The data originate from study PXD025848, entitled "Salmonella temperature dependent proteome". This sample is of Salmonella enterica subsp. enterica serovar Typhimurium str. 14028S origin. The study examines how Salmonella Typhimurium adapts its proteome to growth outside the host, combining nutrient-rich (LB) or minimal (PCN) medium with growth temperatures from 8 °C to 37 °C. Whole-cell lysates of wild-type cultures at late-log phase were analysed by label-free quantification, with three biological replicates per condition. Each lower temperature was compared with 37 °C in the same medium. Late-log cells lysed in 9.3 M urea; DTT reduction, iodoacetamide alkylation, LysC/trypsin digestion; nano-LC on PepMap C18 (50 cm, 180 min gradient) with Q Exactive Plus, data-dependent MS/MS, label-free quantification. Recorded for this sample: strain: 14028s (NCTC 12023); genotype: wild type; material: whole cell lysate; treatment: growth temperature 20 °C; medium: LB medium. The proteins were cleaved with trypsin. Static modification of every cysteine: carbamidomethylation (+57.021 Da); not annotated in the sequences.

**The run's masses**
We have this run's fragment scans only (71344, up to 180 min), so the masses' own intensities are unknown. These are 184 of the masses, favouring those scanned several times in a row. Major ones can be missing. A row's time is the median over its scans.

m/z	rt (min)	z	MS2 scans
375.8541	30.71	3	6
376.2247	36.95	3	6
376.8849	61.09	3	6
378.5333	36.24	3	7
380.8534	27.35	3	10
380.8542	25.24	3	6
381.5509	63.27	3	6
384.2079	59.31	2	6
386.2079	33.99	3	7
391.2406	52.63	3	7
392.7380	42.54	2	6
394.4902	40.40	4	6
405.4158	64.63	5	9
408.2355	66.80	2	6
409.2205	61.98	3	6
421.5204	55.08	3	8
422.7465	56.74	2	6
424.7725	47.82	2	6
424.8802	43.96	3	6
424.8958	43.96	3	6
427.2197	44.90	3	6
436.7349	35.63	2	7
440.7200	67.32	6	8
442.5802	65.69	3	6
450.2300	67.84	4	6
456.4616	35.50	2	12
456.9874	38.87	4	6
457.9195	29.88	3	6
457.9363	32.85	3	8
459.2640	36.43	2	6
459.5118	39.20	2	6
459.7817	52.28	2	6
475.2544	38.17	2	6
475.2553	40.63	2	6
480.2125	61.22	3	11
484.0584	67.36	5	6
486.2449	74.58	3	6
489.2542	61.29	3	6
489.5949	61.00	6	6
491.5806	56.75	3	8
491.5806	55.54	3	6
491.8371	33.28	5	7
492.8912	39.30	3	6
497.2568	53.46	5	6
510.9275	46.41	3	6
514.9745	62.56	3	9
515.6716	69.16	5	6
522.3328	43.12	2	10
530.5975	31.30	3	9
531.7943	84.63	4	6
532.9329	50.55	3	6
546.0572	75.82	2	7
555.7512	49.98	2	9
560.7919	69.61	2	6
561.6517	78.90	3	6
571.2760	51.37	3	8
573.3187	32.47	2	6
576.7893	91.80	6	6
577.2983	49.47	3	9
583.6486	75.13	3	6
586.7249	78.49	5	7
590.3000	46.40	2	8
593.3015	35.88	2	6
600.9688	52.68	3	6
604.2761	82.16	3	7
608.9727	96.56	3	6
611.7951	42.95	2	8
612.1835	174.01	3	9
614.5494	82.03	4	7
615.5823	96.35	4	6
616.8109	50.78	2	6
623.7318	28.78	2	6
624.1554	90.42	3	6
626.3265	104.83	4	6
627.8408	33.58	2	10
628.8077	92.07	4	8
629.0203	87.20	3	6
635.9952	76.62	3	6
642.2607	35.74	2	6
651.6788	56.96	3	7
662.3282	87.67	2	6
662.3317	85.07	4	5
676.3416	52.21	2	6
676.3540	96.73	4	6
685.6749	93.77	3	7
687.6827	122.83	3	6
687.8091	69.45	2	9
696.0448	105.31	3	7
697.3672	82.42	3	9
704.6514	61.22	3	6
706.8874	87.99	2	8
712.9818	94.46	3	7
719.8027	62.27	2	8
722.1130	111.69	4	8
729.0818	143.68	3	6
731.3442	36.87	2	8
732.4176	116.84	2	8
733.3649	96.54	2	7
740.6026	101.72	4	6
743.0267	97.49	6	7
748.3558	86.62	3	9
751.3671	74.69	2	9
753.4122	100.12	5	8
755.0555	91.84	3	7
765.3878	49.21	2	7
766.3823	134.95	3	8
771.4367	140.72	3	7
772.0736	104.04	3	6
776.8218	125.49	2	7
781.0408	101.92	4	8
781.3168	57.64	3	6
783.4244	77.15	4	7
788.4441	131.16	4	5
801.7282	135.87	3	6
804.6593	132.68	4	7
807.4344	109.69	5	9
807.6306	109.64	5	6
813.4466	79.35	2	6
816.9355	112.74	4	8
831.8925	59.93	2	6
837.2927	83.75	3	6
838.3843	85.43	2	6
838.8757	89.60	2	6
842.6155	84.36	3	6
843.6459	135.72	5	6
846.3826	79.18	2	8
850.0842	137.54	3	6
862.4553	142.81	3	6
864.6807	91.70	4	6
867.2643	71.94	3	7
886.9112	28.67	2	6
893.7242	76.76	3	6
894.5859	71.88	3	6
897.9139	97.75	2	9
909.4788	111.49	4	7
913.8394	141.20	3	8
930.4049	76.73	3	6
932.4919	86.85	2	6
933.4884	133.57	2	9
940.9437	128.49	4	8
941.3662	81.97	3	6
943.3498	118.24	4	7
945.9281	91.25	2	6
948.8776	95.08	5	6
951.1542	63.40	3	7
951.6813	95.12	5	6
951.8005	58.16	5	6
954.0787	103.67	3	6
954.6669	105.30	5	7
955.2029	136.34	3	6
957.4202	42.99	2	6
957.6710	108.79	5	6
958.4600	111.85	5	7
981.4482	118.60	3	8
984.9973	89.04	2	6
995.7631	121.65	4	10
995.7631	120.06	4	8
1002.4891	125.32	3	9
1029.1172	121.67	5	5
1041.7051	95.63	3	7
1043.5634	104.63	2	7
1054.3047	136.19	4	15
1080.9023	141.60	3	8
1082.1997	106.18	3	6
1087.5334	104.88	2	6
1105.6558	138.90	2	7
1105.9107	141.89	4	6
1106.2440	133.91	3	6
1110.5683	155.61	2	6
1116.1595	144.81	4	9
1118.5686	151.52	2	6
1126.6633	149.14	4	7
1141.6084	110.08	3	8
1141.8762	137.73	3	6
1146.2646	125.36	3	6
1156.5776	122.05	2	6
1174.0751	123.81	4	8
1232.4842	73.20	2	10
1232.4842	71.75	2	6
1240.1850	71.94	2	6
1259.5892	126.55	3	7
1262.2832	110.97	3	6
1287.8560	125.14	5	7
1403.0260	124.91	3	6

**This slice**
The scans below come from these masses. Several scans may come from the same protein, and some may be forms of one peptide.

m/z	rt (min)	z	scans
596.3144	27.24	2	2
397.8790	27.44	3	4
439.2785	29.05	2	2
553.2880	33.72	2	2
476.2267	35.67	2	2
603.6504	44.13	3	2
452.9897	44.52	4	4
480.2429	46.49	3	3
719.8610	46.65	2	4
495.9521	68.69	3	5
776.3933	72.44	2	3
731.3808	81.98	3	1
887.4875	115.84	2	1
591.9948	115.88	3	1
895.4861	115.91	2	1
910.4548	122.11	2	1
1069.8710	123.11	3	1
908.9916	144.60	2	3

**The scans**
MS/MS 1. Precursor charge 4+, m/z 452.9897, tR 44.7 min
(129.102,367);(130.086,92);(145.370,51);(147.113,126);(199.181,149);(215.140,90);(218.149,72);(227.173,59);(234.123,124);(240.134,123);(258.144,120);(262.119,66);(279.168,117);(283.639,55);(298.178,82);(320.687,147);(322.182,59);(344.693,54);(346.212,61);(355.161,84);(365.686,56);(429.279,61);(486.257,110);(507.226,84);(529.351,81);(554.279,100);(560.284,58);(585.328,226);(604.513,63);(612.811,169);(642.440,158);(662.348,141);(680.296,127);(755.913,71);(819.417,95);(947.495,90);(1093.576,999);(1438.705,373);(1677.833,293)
Peptide candidates: {"LEKDVMSQRQTFAQK": 0.90}
Peak annotations:
y1-H2O	129.102
y1-NH3	130.086
y1	147.113
a2	215.140
y2-NH3	258.144
y3	346.212
b4	486.257
b5	585.328
y10++	612.811
y11++	662.348
y9	1093.576
y12	1438.705
y14-H2O	1677.833

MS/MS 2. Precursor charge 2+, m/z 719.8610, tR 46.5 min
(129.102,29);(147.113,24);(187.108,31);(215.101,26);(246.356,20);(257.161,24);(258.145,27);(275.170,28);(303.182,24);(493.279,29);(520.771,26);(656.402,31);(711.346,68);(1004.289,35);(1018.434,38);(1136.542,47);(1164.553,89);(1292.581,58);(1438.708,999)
Peptide candidates: {"DVMSQRQTFAQK": 0.90}
Peak annotations:
y1-H2O	129.102
y1	147.113
a2	187.108
b2	215.101
y2-H2O	257.161
y2-NH3	258.145
y2	275.170
y4	493.279
parent-NH3++	711.346
b10	1164.553
b11	1292.581
parent	1438.708

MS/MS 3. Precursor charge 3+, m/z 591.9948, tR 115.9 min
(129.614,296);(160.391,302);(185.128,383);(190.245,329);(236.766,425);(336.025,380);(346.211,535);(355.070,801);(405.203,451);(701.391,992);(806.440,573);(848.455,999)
Peptide candidates: {"IAIVNMGNLFQQVAQK": 0.90}
Peak annotations:
b2	185.128
y3	346.211
y6	701.391
y7	848.455

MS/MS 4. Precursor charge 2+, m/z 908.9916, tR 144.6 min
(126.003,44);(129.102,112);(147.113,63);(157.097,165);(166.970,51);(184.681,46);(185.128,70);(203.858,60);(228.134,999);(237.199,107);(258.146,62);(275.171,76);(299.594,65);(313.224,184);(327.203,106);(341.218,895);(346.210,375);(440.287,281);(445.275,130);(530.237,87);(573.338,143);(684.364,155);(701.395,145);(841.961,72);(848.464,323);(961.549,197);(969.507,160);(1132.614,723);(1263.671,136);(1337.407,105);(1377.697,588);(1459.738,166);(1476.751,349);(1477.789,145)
Relative to scan 3, the neutral mass is about 43.01 Da heavier. Recurring here: that scan's y3, y6 and y7. Shifted by that mass: that scan's b2 to 228.134.
Peptide candidates: {"(carb)-IAIVNMGNLFQQVAQK": 0.85}
Peak annotations:
a1	129.102
y1	147.113
b1	157.097
AI internal	185.128
b2	228.134
y2-NH3	258.146
y2	275.171
a3	313.224
IVN internal	327.203
b3	341.218
y3	346.210
b4	440.287
y4	445.275
y5	573.338
y6-NH3	684.364
y6	701.395
y7	848.464
y8	961.549
y10	1132.614
y12	1377.697
y13-NH3	1459.738
y13	1476.751

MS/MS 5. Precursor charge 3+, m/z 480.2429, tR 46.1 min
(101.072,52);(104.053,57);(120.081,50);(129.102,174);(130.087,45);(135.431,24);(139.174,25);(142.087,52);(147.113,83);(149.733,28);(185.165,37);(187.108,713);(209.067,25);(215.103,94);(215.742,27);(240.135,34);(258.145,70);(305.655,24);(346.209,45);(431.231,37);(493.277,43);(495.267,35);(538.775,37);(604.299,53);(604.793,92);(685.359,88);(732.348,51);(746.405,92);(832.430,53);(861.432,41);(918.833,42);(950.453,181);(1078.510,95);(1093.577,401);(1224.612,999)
Same neutral mass as scan 2, at another charge and at about the same time. Recurring here: scan 2's b2, y1 and y4.
Peptide candidates: {"DVMSQRQTFAQK": 0.90}
Peak annotations:
immonium Q	101.072
immonium M	104.053
immonium F	120.081
y1-H2O	129.102
y1-NH3	130.087
y1	147.113
a2	187.108
b2	215.103
y2-NH3	258.145
y3	346.209
y7-NH3++	431.231
y4	493.277
y8-NH3++	495.267
y9-NH3++	538.775
y10-NH3++	604.299
y9	1093.577
y10	1224.612

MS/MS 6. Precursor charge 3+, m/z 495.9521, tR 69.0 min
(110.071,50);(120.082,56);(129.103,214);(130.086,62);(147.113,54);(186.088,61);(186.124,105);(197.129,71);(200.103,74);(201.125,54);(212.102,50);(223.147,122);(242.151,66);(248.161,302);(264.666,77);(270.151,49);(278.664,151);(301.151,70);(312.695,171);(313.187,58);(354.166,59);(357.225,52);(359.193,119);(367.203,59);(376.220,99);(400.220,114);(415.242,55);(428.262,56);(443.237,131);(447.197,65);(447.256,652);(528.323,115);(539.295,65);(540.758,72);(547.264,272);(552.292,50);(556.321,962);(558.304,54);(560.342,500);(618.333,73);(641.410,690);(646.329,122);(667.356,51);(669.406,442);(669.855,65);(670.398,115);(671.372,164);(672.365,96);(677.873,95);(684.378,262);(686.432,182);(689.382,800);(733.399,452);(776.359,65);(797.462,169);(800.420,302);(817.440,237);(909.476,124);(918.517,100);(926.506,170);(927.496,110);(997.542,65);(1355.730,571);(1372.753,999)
Peptide candidates: {"ISRAQLQEIAQTK": 0.99}
Peak annotations:
y1-H2O	129.103
y1-NH3	130.086
y1	147.113
AQ internal	200.103
b2	201.125
QL internal	242.151
y2	248.161
b5-NH3++	270.151
b5++	278.664
AQT internal	301.151
AQL internal	313.187
b3	357.225
y3-NH3	359.193
y3	376.220
y7-H2O++	400.220
b4	428.262
SRAQ internal	443.237
y4	447.256
a5	528.323
b5-NH3	539.295
b5	556.321
y5	560.342
a6	641.410
b6	669.406
y6-H2O	671.372
y12-H2O++	677.873
y6	689.382
b7	797.462
y7-NH3	800.420
y7	817.440
b8-NH3	909.476
b8	926.506
y12-NH3	1355.730
y12	1372.753

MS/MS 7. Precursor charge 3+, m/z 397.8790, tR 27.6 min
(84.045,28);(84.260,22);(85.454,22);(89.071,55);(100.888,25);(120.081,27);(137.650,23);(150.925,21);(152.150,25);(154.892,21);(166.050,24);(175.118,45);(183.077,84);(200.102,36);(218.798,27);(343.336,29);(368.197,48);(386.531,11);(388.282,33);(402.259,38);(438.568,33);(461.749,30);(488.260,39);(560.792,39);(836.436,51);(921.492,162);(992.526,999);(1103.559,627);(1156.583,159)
Peptide candidates: {"AQAFEKDRAR": 0.98}
Peak annotations:
immonium E-H2O	84.045
immonium F	120.081
y1	175.118
b2-NH3	183.077
b2	200.102
y3	402.259
y8-NH3++	488.260
y9++	560.792
y7	921.492
y8	992.526
y9-NH3	1103.559

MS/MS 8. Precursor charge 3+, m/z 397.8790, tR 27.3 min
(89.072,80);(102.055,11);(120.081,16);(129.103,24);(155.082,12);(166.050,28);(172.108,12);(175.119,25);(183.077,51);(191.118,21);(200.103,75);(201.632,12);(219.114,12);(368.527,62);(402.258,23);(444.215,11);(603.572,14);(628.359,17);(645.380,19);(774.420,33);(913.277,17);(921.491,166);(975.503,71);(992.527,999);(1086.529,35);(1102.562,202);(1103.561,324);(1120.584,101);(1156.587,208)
The same precursor as scan 7 and at about the same time. Shared peaks include that scan's b2, y1, y3, y7 and y8.
Peptide candidates: {"AQAFEKDRAR": 0.99}
Peak annotations:
immonium E	102.055
immonium F	120.081
a2	172.108
y1	175.119
b2-NH3	183.077
AF-CO internal	191.118
b2	200.103
y3++	201.632
AF internal	219.114
y3	402.258
y5-NH3	628.359
y5	645.380
y6	774.420
y7	921.491
y8-NH3	975.503
y8	992.527
y9-NH3	1103.561
y9	1120.584

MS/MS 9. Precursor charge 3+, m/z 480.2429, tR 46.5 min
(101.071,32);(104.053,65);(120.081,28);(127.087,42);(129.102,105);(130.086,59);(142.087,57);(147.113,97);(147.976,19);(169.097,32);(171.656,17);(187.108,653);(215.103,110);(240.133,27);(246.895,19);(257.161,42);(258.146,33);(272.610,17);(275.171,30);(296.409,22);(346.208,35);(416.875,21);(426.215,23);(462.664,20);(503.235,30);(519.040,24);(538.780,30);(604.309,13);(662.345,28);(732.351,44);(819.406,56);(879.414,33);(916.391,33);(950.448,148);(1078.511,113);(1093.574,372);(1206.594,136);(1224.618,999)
The same precursor as scan 5 and at about the same time. Shared peaks include scan 5's b2, y1, y3, y9 and y10.
Peptide candidates: {"DVMSQRQTFAQK": 0.99}
Peak annotations:
immonium Q	101.071
immonium M	104.053
immonium F	120.081
y1-H2O	129.102
y1-NH3	130.086
y1	147.113
a2	187.108
b2	215.103
y2-H2O	257.161
y2-NH3	258.146
y2	275.171
y3	346.208
MSQR internal	503.235
y9-NH3++	538.780
y11++	662.345
y9	1093.574
y10-H2O	1206.594
y10	1224.618

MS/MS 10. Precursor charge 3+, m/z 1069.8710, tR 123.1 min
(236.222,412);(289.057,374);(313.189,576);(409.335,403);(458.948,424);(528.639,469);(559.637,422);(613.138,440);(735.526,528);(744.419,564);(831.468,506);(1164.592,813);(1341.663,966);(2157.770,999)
Peptide candidates: {"MDPARDTVLVENTPIDYLDFASPVSGLGSK": 0.60}
Peak annotations:
y8	744.419
y9	831.468
y12	1164.592
b12	1341.663

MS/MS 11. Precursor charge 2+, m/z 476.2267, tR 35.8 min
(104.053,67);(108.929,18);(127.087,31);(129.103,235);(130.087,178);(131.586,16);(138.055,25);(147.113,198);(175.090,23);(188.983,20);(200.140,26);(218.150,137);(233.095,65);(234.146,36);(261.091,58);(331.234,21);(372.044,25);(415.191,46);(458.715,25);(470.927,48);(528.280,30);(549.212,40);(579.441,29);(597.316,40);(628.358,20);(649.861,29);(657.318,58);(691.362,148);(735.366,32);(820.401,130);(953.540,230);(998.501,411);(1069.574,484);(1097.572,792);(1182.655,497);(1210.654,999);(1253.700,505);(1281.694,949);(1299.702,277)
Peptide candidates: {"METDLQSK": 0.90}
Peak annotations:
immonium M	104.053
y1-H2O	129.103
y1-NH3	130.087
y1	147.113
a2	233.095
y2	234.146
b2	261.091
y6	691.362
y7	820.401

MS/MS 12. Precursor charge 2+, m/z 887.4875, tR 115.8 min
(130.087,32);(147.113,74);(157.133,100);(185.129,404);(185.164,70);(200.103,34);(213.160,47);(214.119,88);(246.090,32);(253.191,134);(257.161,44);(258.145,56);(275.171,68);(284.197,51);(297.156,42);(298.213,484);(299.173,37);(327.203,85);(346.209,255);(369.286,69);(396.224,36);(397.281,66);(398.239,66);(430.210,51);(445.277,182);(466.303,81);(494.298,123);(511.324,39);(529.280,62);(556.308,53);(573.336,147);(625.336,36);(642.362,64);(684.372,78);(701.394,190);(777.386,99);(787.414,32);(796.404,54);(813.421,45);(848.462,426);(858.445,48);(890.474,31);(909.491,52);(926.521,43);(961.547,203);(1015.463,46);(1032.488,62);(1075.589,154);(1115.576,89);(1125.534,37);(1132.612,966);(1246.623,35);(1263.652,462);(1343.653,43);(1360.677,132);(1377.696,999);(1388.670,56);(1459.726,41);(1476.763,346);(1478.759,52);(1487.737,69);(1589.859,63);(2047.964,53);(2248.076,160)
The same neutral mass as scan 3, in a different charge state and at about the same time. Recurring here: scan 3's b2, y3, y6 and y7.
Peptide candidates: {"IAIVNMGNLFQQVAQK": 0.99}
Peak annotations:
y1-NH3	130.087
y1	147.113
a2	157.133
b2	185.129
IV-CO internal	185.164
AQ internal	200.103
IV internal	213.160
VN internal	214.119
NM internal	246.090
y2-H2O	257.161
y2-NH3	258.145
y2	275.171
AIV internal	284.197
b3	298.213
QVA internal	299.173
IVN internal	327.203
y3	346.209
a4	369.286
b4	397.281
AIVN internal	398.239
y4	445.277
b5-NH3	494.298
b5	511.324
y5-NH3	556.308
y5	573.336
b6-NH3	625.336
b6	642.362
y6-NH3	684.372
y6	701.394
b8-NH3	796.404
b8	813.421
y7	848.462
b9-NH3	909.491
b9	926.521
y8	961.547
y9	1075.589
y10-NH3	1115.576
y10	1132.612
y11-NH3	1246.623
y11	1263.652
y12-NH3	1360.677
y12	1377.696
y13-NH3	1459.726
y13	1476.763
y14	1589.859

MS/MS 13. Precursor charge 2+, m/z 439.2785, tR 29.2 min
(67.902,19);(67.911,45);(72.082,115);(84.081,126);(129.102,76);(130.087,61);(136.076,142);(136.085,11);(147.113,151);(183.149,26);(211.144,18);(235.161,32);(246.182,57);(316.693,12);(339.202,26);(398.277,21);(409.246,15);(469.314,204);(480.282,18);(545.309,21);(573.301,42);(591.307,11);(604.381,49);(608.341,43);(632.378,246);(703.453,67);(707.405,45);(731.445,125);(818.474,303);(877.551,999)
Peptide candidates: {"K(me3)VQAYVK": 0.90}
Peak annotations:
immonium V	72.082
immonium K-NH3	84.081
y1-H2O	129.102
y1-NH3	130.087
immonium Y	136.076
y1	147.113
b4++	235.161
y2	246.182
b5++	316.693
b3	398.277
y3	409.246
b4	469.314
y4	480.282
a5	604.381
y5	608.341
b5	632.378
a6	703.453
y6	707.405
b6	731.445
parent	877.551

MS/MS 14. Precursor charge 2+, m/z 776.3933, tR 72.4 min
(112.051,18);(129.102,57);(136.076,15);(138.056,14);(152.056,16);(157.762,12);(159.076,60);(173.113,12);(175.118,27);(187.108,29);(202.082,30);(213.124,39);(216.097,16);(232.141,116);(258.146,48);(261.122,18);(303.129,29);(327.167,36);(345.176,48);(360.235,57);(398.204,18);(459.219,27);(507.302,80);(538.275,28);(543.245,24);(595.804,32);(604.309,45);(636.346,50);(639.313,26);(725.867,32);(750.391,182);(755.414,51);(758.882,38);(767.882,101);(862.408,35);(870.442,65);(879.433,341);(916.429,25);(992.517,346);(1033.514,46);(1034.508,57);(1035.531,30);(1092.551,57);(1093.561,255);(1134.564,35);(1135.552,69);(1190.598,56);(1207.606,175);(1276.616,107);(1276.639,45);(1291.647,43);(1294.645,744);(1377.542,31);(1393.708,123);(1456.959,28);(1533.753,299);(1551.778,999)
Peptide candidates: {"TGVSNTLENEFKGR": 0.99}
Peak annotations:
b2	159.076
y1	175.118
VS internal	187.108
SN internal	202.082
NT internal	216.097
y2	232.141
b3	258.146
SNT internal	303.129
b4-H2O	327.167
b4	345.176
y3	360.235
b5	459.219
y4	507.302
y9-H2O++	538.275
b6-NH3	543.245
y10++	604.309
y5	636.346
y11-NH3++	639.313
y13++	725.867
y6	750.391
parent-NH3++	767.882
y7-NH3	862.408
y7	879.433
b9	916.429
y8	992.517
y9	1093.561
y10	1207.606
y11-H2O	1276.639
y11	1294.645
y12	1393.708
parent	1551.778

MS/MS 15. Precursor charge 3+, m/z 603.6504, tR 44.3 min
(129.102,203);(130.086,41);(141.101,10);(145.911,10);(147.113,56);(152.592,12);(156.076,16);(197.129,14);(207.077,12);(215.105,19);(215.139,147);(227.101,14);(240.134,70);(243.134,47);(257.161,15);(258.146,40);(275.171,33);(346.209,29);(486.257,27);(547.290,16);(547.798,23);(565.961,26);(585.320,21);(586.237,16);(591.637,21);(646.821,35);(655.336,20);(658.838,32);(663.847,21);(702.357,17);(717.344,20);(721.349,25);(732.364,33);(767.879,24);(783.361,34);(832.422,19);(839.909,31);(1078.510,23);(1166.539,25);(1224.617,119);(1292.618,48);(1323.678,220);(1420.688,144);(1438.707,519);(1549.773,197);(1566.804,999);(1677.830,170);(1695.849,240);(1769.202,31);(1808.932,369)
Same neutral mass as scan 1, at another charge and at about the same time. Recurring here: that scan's b4, b5, y1, y3 and y12.
Peptide candidates: {"LEKDVMSQRQTFAQK": 0.99}
Peak annotations:
y1-H2O	129.102
y1-NH3	130.086
y1	147.113
a2	215.139
b2	243.134
y2-H2O	257.161
y2-NH3	258.146
y2	275.171
y3	346.209
b4	486.257
y9++	547.290
b5	585.320
b11++	658.838
b12++	732.364
b13++	767.879
y14-NH3++	839.909
y10	1224.617
y11	1323.678
y12-H2O	1420.688
y12	1438.707
y13-NH3	1549.773
y13	1566.804
y14-H2O	1677.830
y14	1695.849
parent	1808.932

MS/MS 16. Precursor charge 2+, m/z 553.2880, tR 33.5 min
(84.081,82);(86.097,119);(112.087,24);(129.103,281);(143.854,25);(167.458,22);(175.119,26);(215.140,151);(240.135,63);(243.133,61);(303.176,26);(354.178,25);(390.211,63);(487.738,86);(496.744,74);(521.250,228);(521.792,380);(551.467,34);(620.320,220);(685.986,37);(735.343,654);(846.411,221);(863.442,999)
Relative to scan 15, this peptide measures about 703.37 Da lighter. The peaks in common include scan 15's b2. Shifted by that mass: scan 15's y10 to 521.250 (y4 here), y11 to 620.320 (y5 here), y12 to 735.343 (y6 here), y13 to 863.442 (y7 here).
Peptide candidates: {"LEKDVMSQR": 0.99}
Peak annotations:
immonium K-NH3	84.081
immonium L/I	86.097
immonium R-NH3	112.087
y1	175.119
a2	215.140
b2	243.133
y2	303.176
y3	390.211
y8-H2O++	487.738
y8++	496.744
y4	521.250
y5	620.320
y6	735.343
y7-NH3	846.411
y7	863.442

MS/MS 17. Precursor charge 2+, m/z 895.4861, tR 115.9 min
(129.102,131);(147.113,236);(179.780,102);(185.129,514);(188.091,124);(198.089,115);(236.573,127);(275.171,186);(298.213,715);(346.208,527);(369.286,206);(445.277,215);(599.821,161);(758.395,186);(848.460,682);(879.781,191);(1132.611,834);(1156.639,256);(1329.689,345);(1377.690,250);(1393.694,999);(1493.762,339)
Compared with scan 3, the neutral mass is about 16.00 Da heavier. Shared peaks include that scan's b2, y3 and y7.
Peptide candidates: {"IAIVNM(ox)GNLFQQVAQK": 0.99}
Peak annotations:
y1-H2O	129.102
y1	147.113
b2	185.129
y2	275.171
b3	298.213
y3	346.208
y4	445.277
y7	848.460
y10	1132.611
y12-CH4SO	1329.689
y12	1393.694

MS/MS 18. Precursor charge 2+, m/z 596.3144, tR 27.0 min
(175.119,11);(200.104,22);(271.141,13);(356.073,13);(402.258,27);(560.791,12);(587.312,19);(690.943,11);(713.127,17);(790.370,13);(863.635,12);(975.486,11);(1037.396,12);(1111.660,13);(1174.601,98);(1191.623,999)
Same neutral mass as scan 7, in a different charge state. Shared peaks include scan 7's b2, y1, y3 and y9++.
Peptide candidates: {"AQAFEKDRAR": 0.90}
Peak annotations:
y1	175.119
b2	200.104
b3	271.141
y3	402.258
y9++	560.791
parent-H2O++	587.312
b7	790.370
parent	1191.623

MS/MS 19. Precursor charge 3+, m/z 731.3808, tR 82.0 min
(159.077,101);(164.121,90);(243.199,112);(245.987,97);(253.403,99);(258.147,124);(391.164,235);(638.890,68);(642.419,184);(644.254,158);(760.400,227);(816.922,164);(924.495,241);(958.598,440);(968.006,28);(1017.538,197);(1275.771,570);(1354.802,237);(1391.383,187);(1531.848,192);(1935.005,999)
Compared with scan 14, this peptide measures about 640.35 Da heavier. Recurring here: that scan's b2 and b3. Moved by the same mass, divided by the ion's charge: scan 14's y10++ to 924.495 (y16++ here), y11 to 1935.005 (y17 here).
Peptide candidates: {"TGVSNTLENEFKGRAAELQK": 0.60}
Peak annotations:
b2	159.077
b3	258.147
y13++	760.400
y16++	924.495
y17++	968.006
y18++	1017.538
y17	1935.005
Another precursor seems to contribute: ADFGITSKPIATLK, 2+, precursor 731.42. Ions: b4 391.164, y6 642.419, y9 958.598, y12 1275.771

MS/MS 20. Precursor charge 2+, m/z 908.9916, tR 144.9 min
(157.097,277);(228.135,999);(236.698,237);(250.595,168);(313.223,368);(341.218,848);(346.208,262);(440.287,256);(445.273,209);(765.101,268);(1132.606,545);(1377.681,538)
Peptide candidates: {"(carb)-IAIVNMGNLFQQVAQK": 0.40}
Peak annotations:
b1	157.097
b2	228.135
a3	313.223
b3	341.218
y3	346.208
b4	440.287
y4	445.273
y10	1132.606
y12	1377.681

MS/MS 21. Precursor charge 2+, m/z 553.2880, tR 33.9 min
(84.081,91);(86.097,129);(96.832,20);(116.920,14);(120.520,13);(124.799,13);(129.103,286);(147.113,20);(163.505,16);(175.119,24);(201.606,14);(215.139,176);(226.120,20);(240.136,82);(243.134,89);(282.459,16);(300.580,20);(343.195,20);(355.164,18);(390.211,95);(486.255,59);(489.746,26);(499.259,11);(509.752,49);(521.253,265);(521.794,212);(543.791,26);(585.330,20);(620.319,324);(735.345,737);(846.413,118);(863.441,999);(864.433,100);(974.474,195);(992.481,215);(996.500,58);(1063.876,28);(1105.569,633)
The same precursor as scan 16 and at about the same time. The peaks in common include scan 16's b2, y1, y3, y4, y5, y6 and y7.
Peptide candidates: {"LEKDVMSQR": 0.99}
Peak annotations:
immonium K-NH3	84.081
immonium L/I	86.097
y1	175.119
a2	215.139
b2	243.134
KDV internal	343.195
y3	390.211
b4	486.255
y4	521.253
b5	585.330
y5	620.319
y6	735.345
y7-NH3	846.413
y7	863.441
y8-H2O	974.474
y8	992.481
parent	1105.569

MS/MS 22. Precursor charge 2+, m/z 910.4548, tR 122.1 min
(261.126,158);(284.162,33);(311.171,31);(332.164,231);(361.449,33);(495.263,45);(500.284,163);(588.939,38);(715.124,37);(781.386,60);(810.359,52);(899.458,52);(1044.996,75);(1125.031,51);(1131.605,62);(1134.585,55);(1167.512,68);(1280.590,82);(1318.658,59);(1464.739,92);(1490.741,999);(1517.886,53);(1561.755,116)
Peptide candidates: no confident match
Several fragments fit a peptide of similar m/z: M(ox)IAPILDEIADEYQGK, 2+, precursor 911.45. Ions: b2 261.126, b3 332.164, y7 810.359, b8 899.458, y10 1167.512, y13 1490.741

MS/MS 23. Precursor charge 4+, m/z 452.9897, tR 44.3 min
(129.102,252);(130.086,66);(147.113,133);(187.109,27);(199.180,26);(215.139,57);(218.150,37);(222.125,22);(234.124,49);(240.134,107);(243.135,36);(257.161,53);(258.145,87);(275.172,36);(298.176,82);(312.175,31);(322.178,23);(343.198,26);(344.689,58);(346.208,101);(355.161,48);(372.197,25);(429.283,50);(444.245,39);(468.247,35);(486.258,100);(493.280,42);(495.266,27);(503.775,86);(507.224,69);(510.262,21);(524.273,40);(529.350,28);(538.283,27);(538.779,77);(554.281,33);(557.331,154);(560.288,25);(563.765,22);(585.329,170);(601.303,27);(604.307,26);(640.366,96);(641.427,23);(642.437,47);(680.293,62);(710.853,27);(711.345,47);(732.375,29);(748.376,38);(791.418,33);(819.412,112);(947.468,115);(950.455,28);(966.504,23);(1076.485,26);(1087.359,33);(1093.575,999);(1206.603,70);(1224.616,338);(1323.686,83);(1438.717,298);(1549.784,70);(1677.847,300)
Same precursor as scan 1 and at about the same time. Shared peaks include that scan's b4, b5, y1, y3, y9 and y12.
Peptide candidates: {"LEKDVMSQRQTFAQK": 0.99}
Peak annotations:
y1-H2O	129.102
y1-NH3	130.086
y1	147.113
a2	215.139
b2	243.135
y2-H2O	257.161
y2-NH3	258.145
y2	275.172
KDV internal	343.198
y3	346.208
SQR internal	372.197
b4-H2O	468.247
b4	486.258
y4	493.280
y8-NH3++	495.266
y8++	503.775
y9-H2O++	538.283
y9-NH3++	538.779
a5	557.331
b5	585.329
y12-H2O++	710.853
y12-NH3++	711.345
b12++	732.375
y9	1093.575
y10-H2O	1206.603
y10	1224.616
y11	1323.686
y12	1438.717
y13-NH3	1549.784
y14-H2O	1677.847

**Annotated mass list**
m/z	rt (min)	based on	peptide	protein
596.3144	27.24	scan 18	AQAFEKDRAR	skp
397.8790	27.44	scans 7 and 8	AQAFEKDRAR	skp
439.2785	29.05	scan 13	K(me3)VQAYVK	rplK
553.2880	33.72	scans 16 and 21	LEKDVMSQR	skp
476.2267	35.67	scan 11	METDLQSK	skp
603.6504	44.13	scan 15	LEKDVMSQRQTFAQK	skp
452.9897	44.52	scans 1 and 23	LEKDVMSQRQTFAQK	skp
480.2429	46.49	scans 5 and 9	DVMSQRQTFAQK	skp
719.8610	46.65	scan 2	DVMSQRQTFAQK	skp
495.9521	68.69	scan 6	ISRAQLQEIAQTK	rplK
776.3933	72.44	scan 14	TGVSNTLENEFKGR	skp
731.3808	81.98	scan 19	TGVSNTLENEFKGRAAELQK (uncertain)	skp, if the peptide is right
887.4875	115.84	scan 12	IAIVNMGNLFQQVAQK	skp
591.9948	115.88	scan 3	IAIVNMGNLFQQVAQK	skp
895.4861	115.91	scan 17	IAIVNM(ox)GNLFQQVAQK	skp
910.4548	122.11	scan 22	unassigned	-
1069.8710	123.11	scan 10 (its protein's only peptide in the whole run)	MDPARDTVLVENTPIDYLDFASPVSGLGSK (uncertain)	ubiD, if the peptide is right (rests on one peptide)
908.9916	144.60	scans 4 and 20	(carb)-IAIVNMGNLFQQVAQK	skp

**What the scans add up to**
- Scans 1, 2, 3, 4, 5, 7, 8, 9, 11, 12, 14, 15, 16, 17, 18, 21 and 23: 7 peptides of Chaperone protein Skp (skp, P0A1Z2). These scans cover residues 24-53, 60-67 and 83-107 of its 161 residues. Scans 19 and 20 may belong here too.
- Scans 6 and 13: 2 peptides of Large ribosomal subunit protein uL11 (rplK, P0A7K0). These scans cover residues 4-10 and 101-113 of its 142 residues.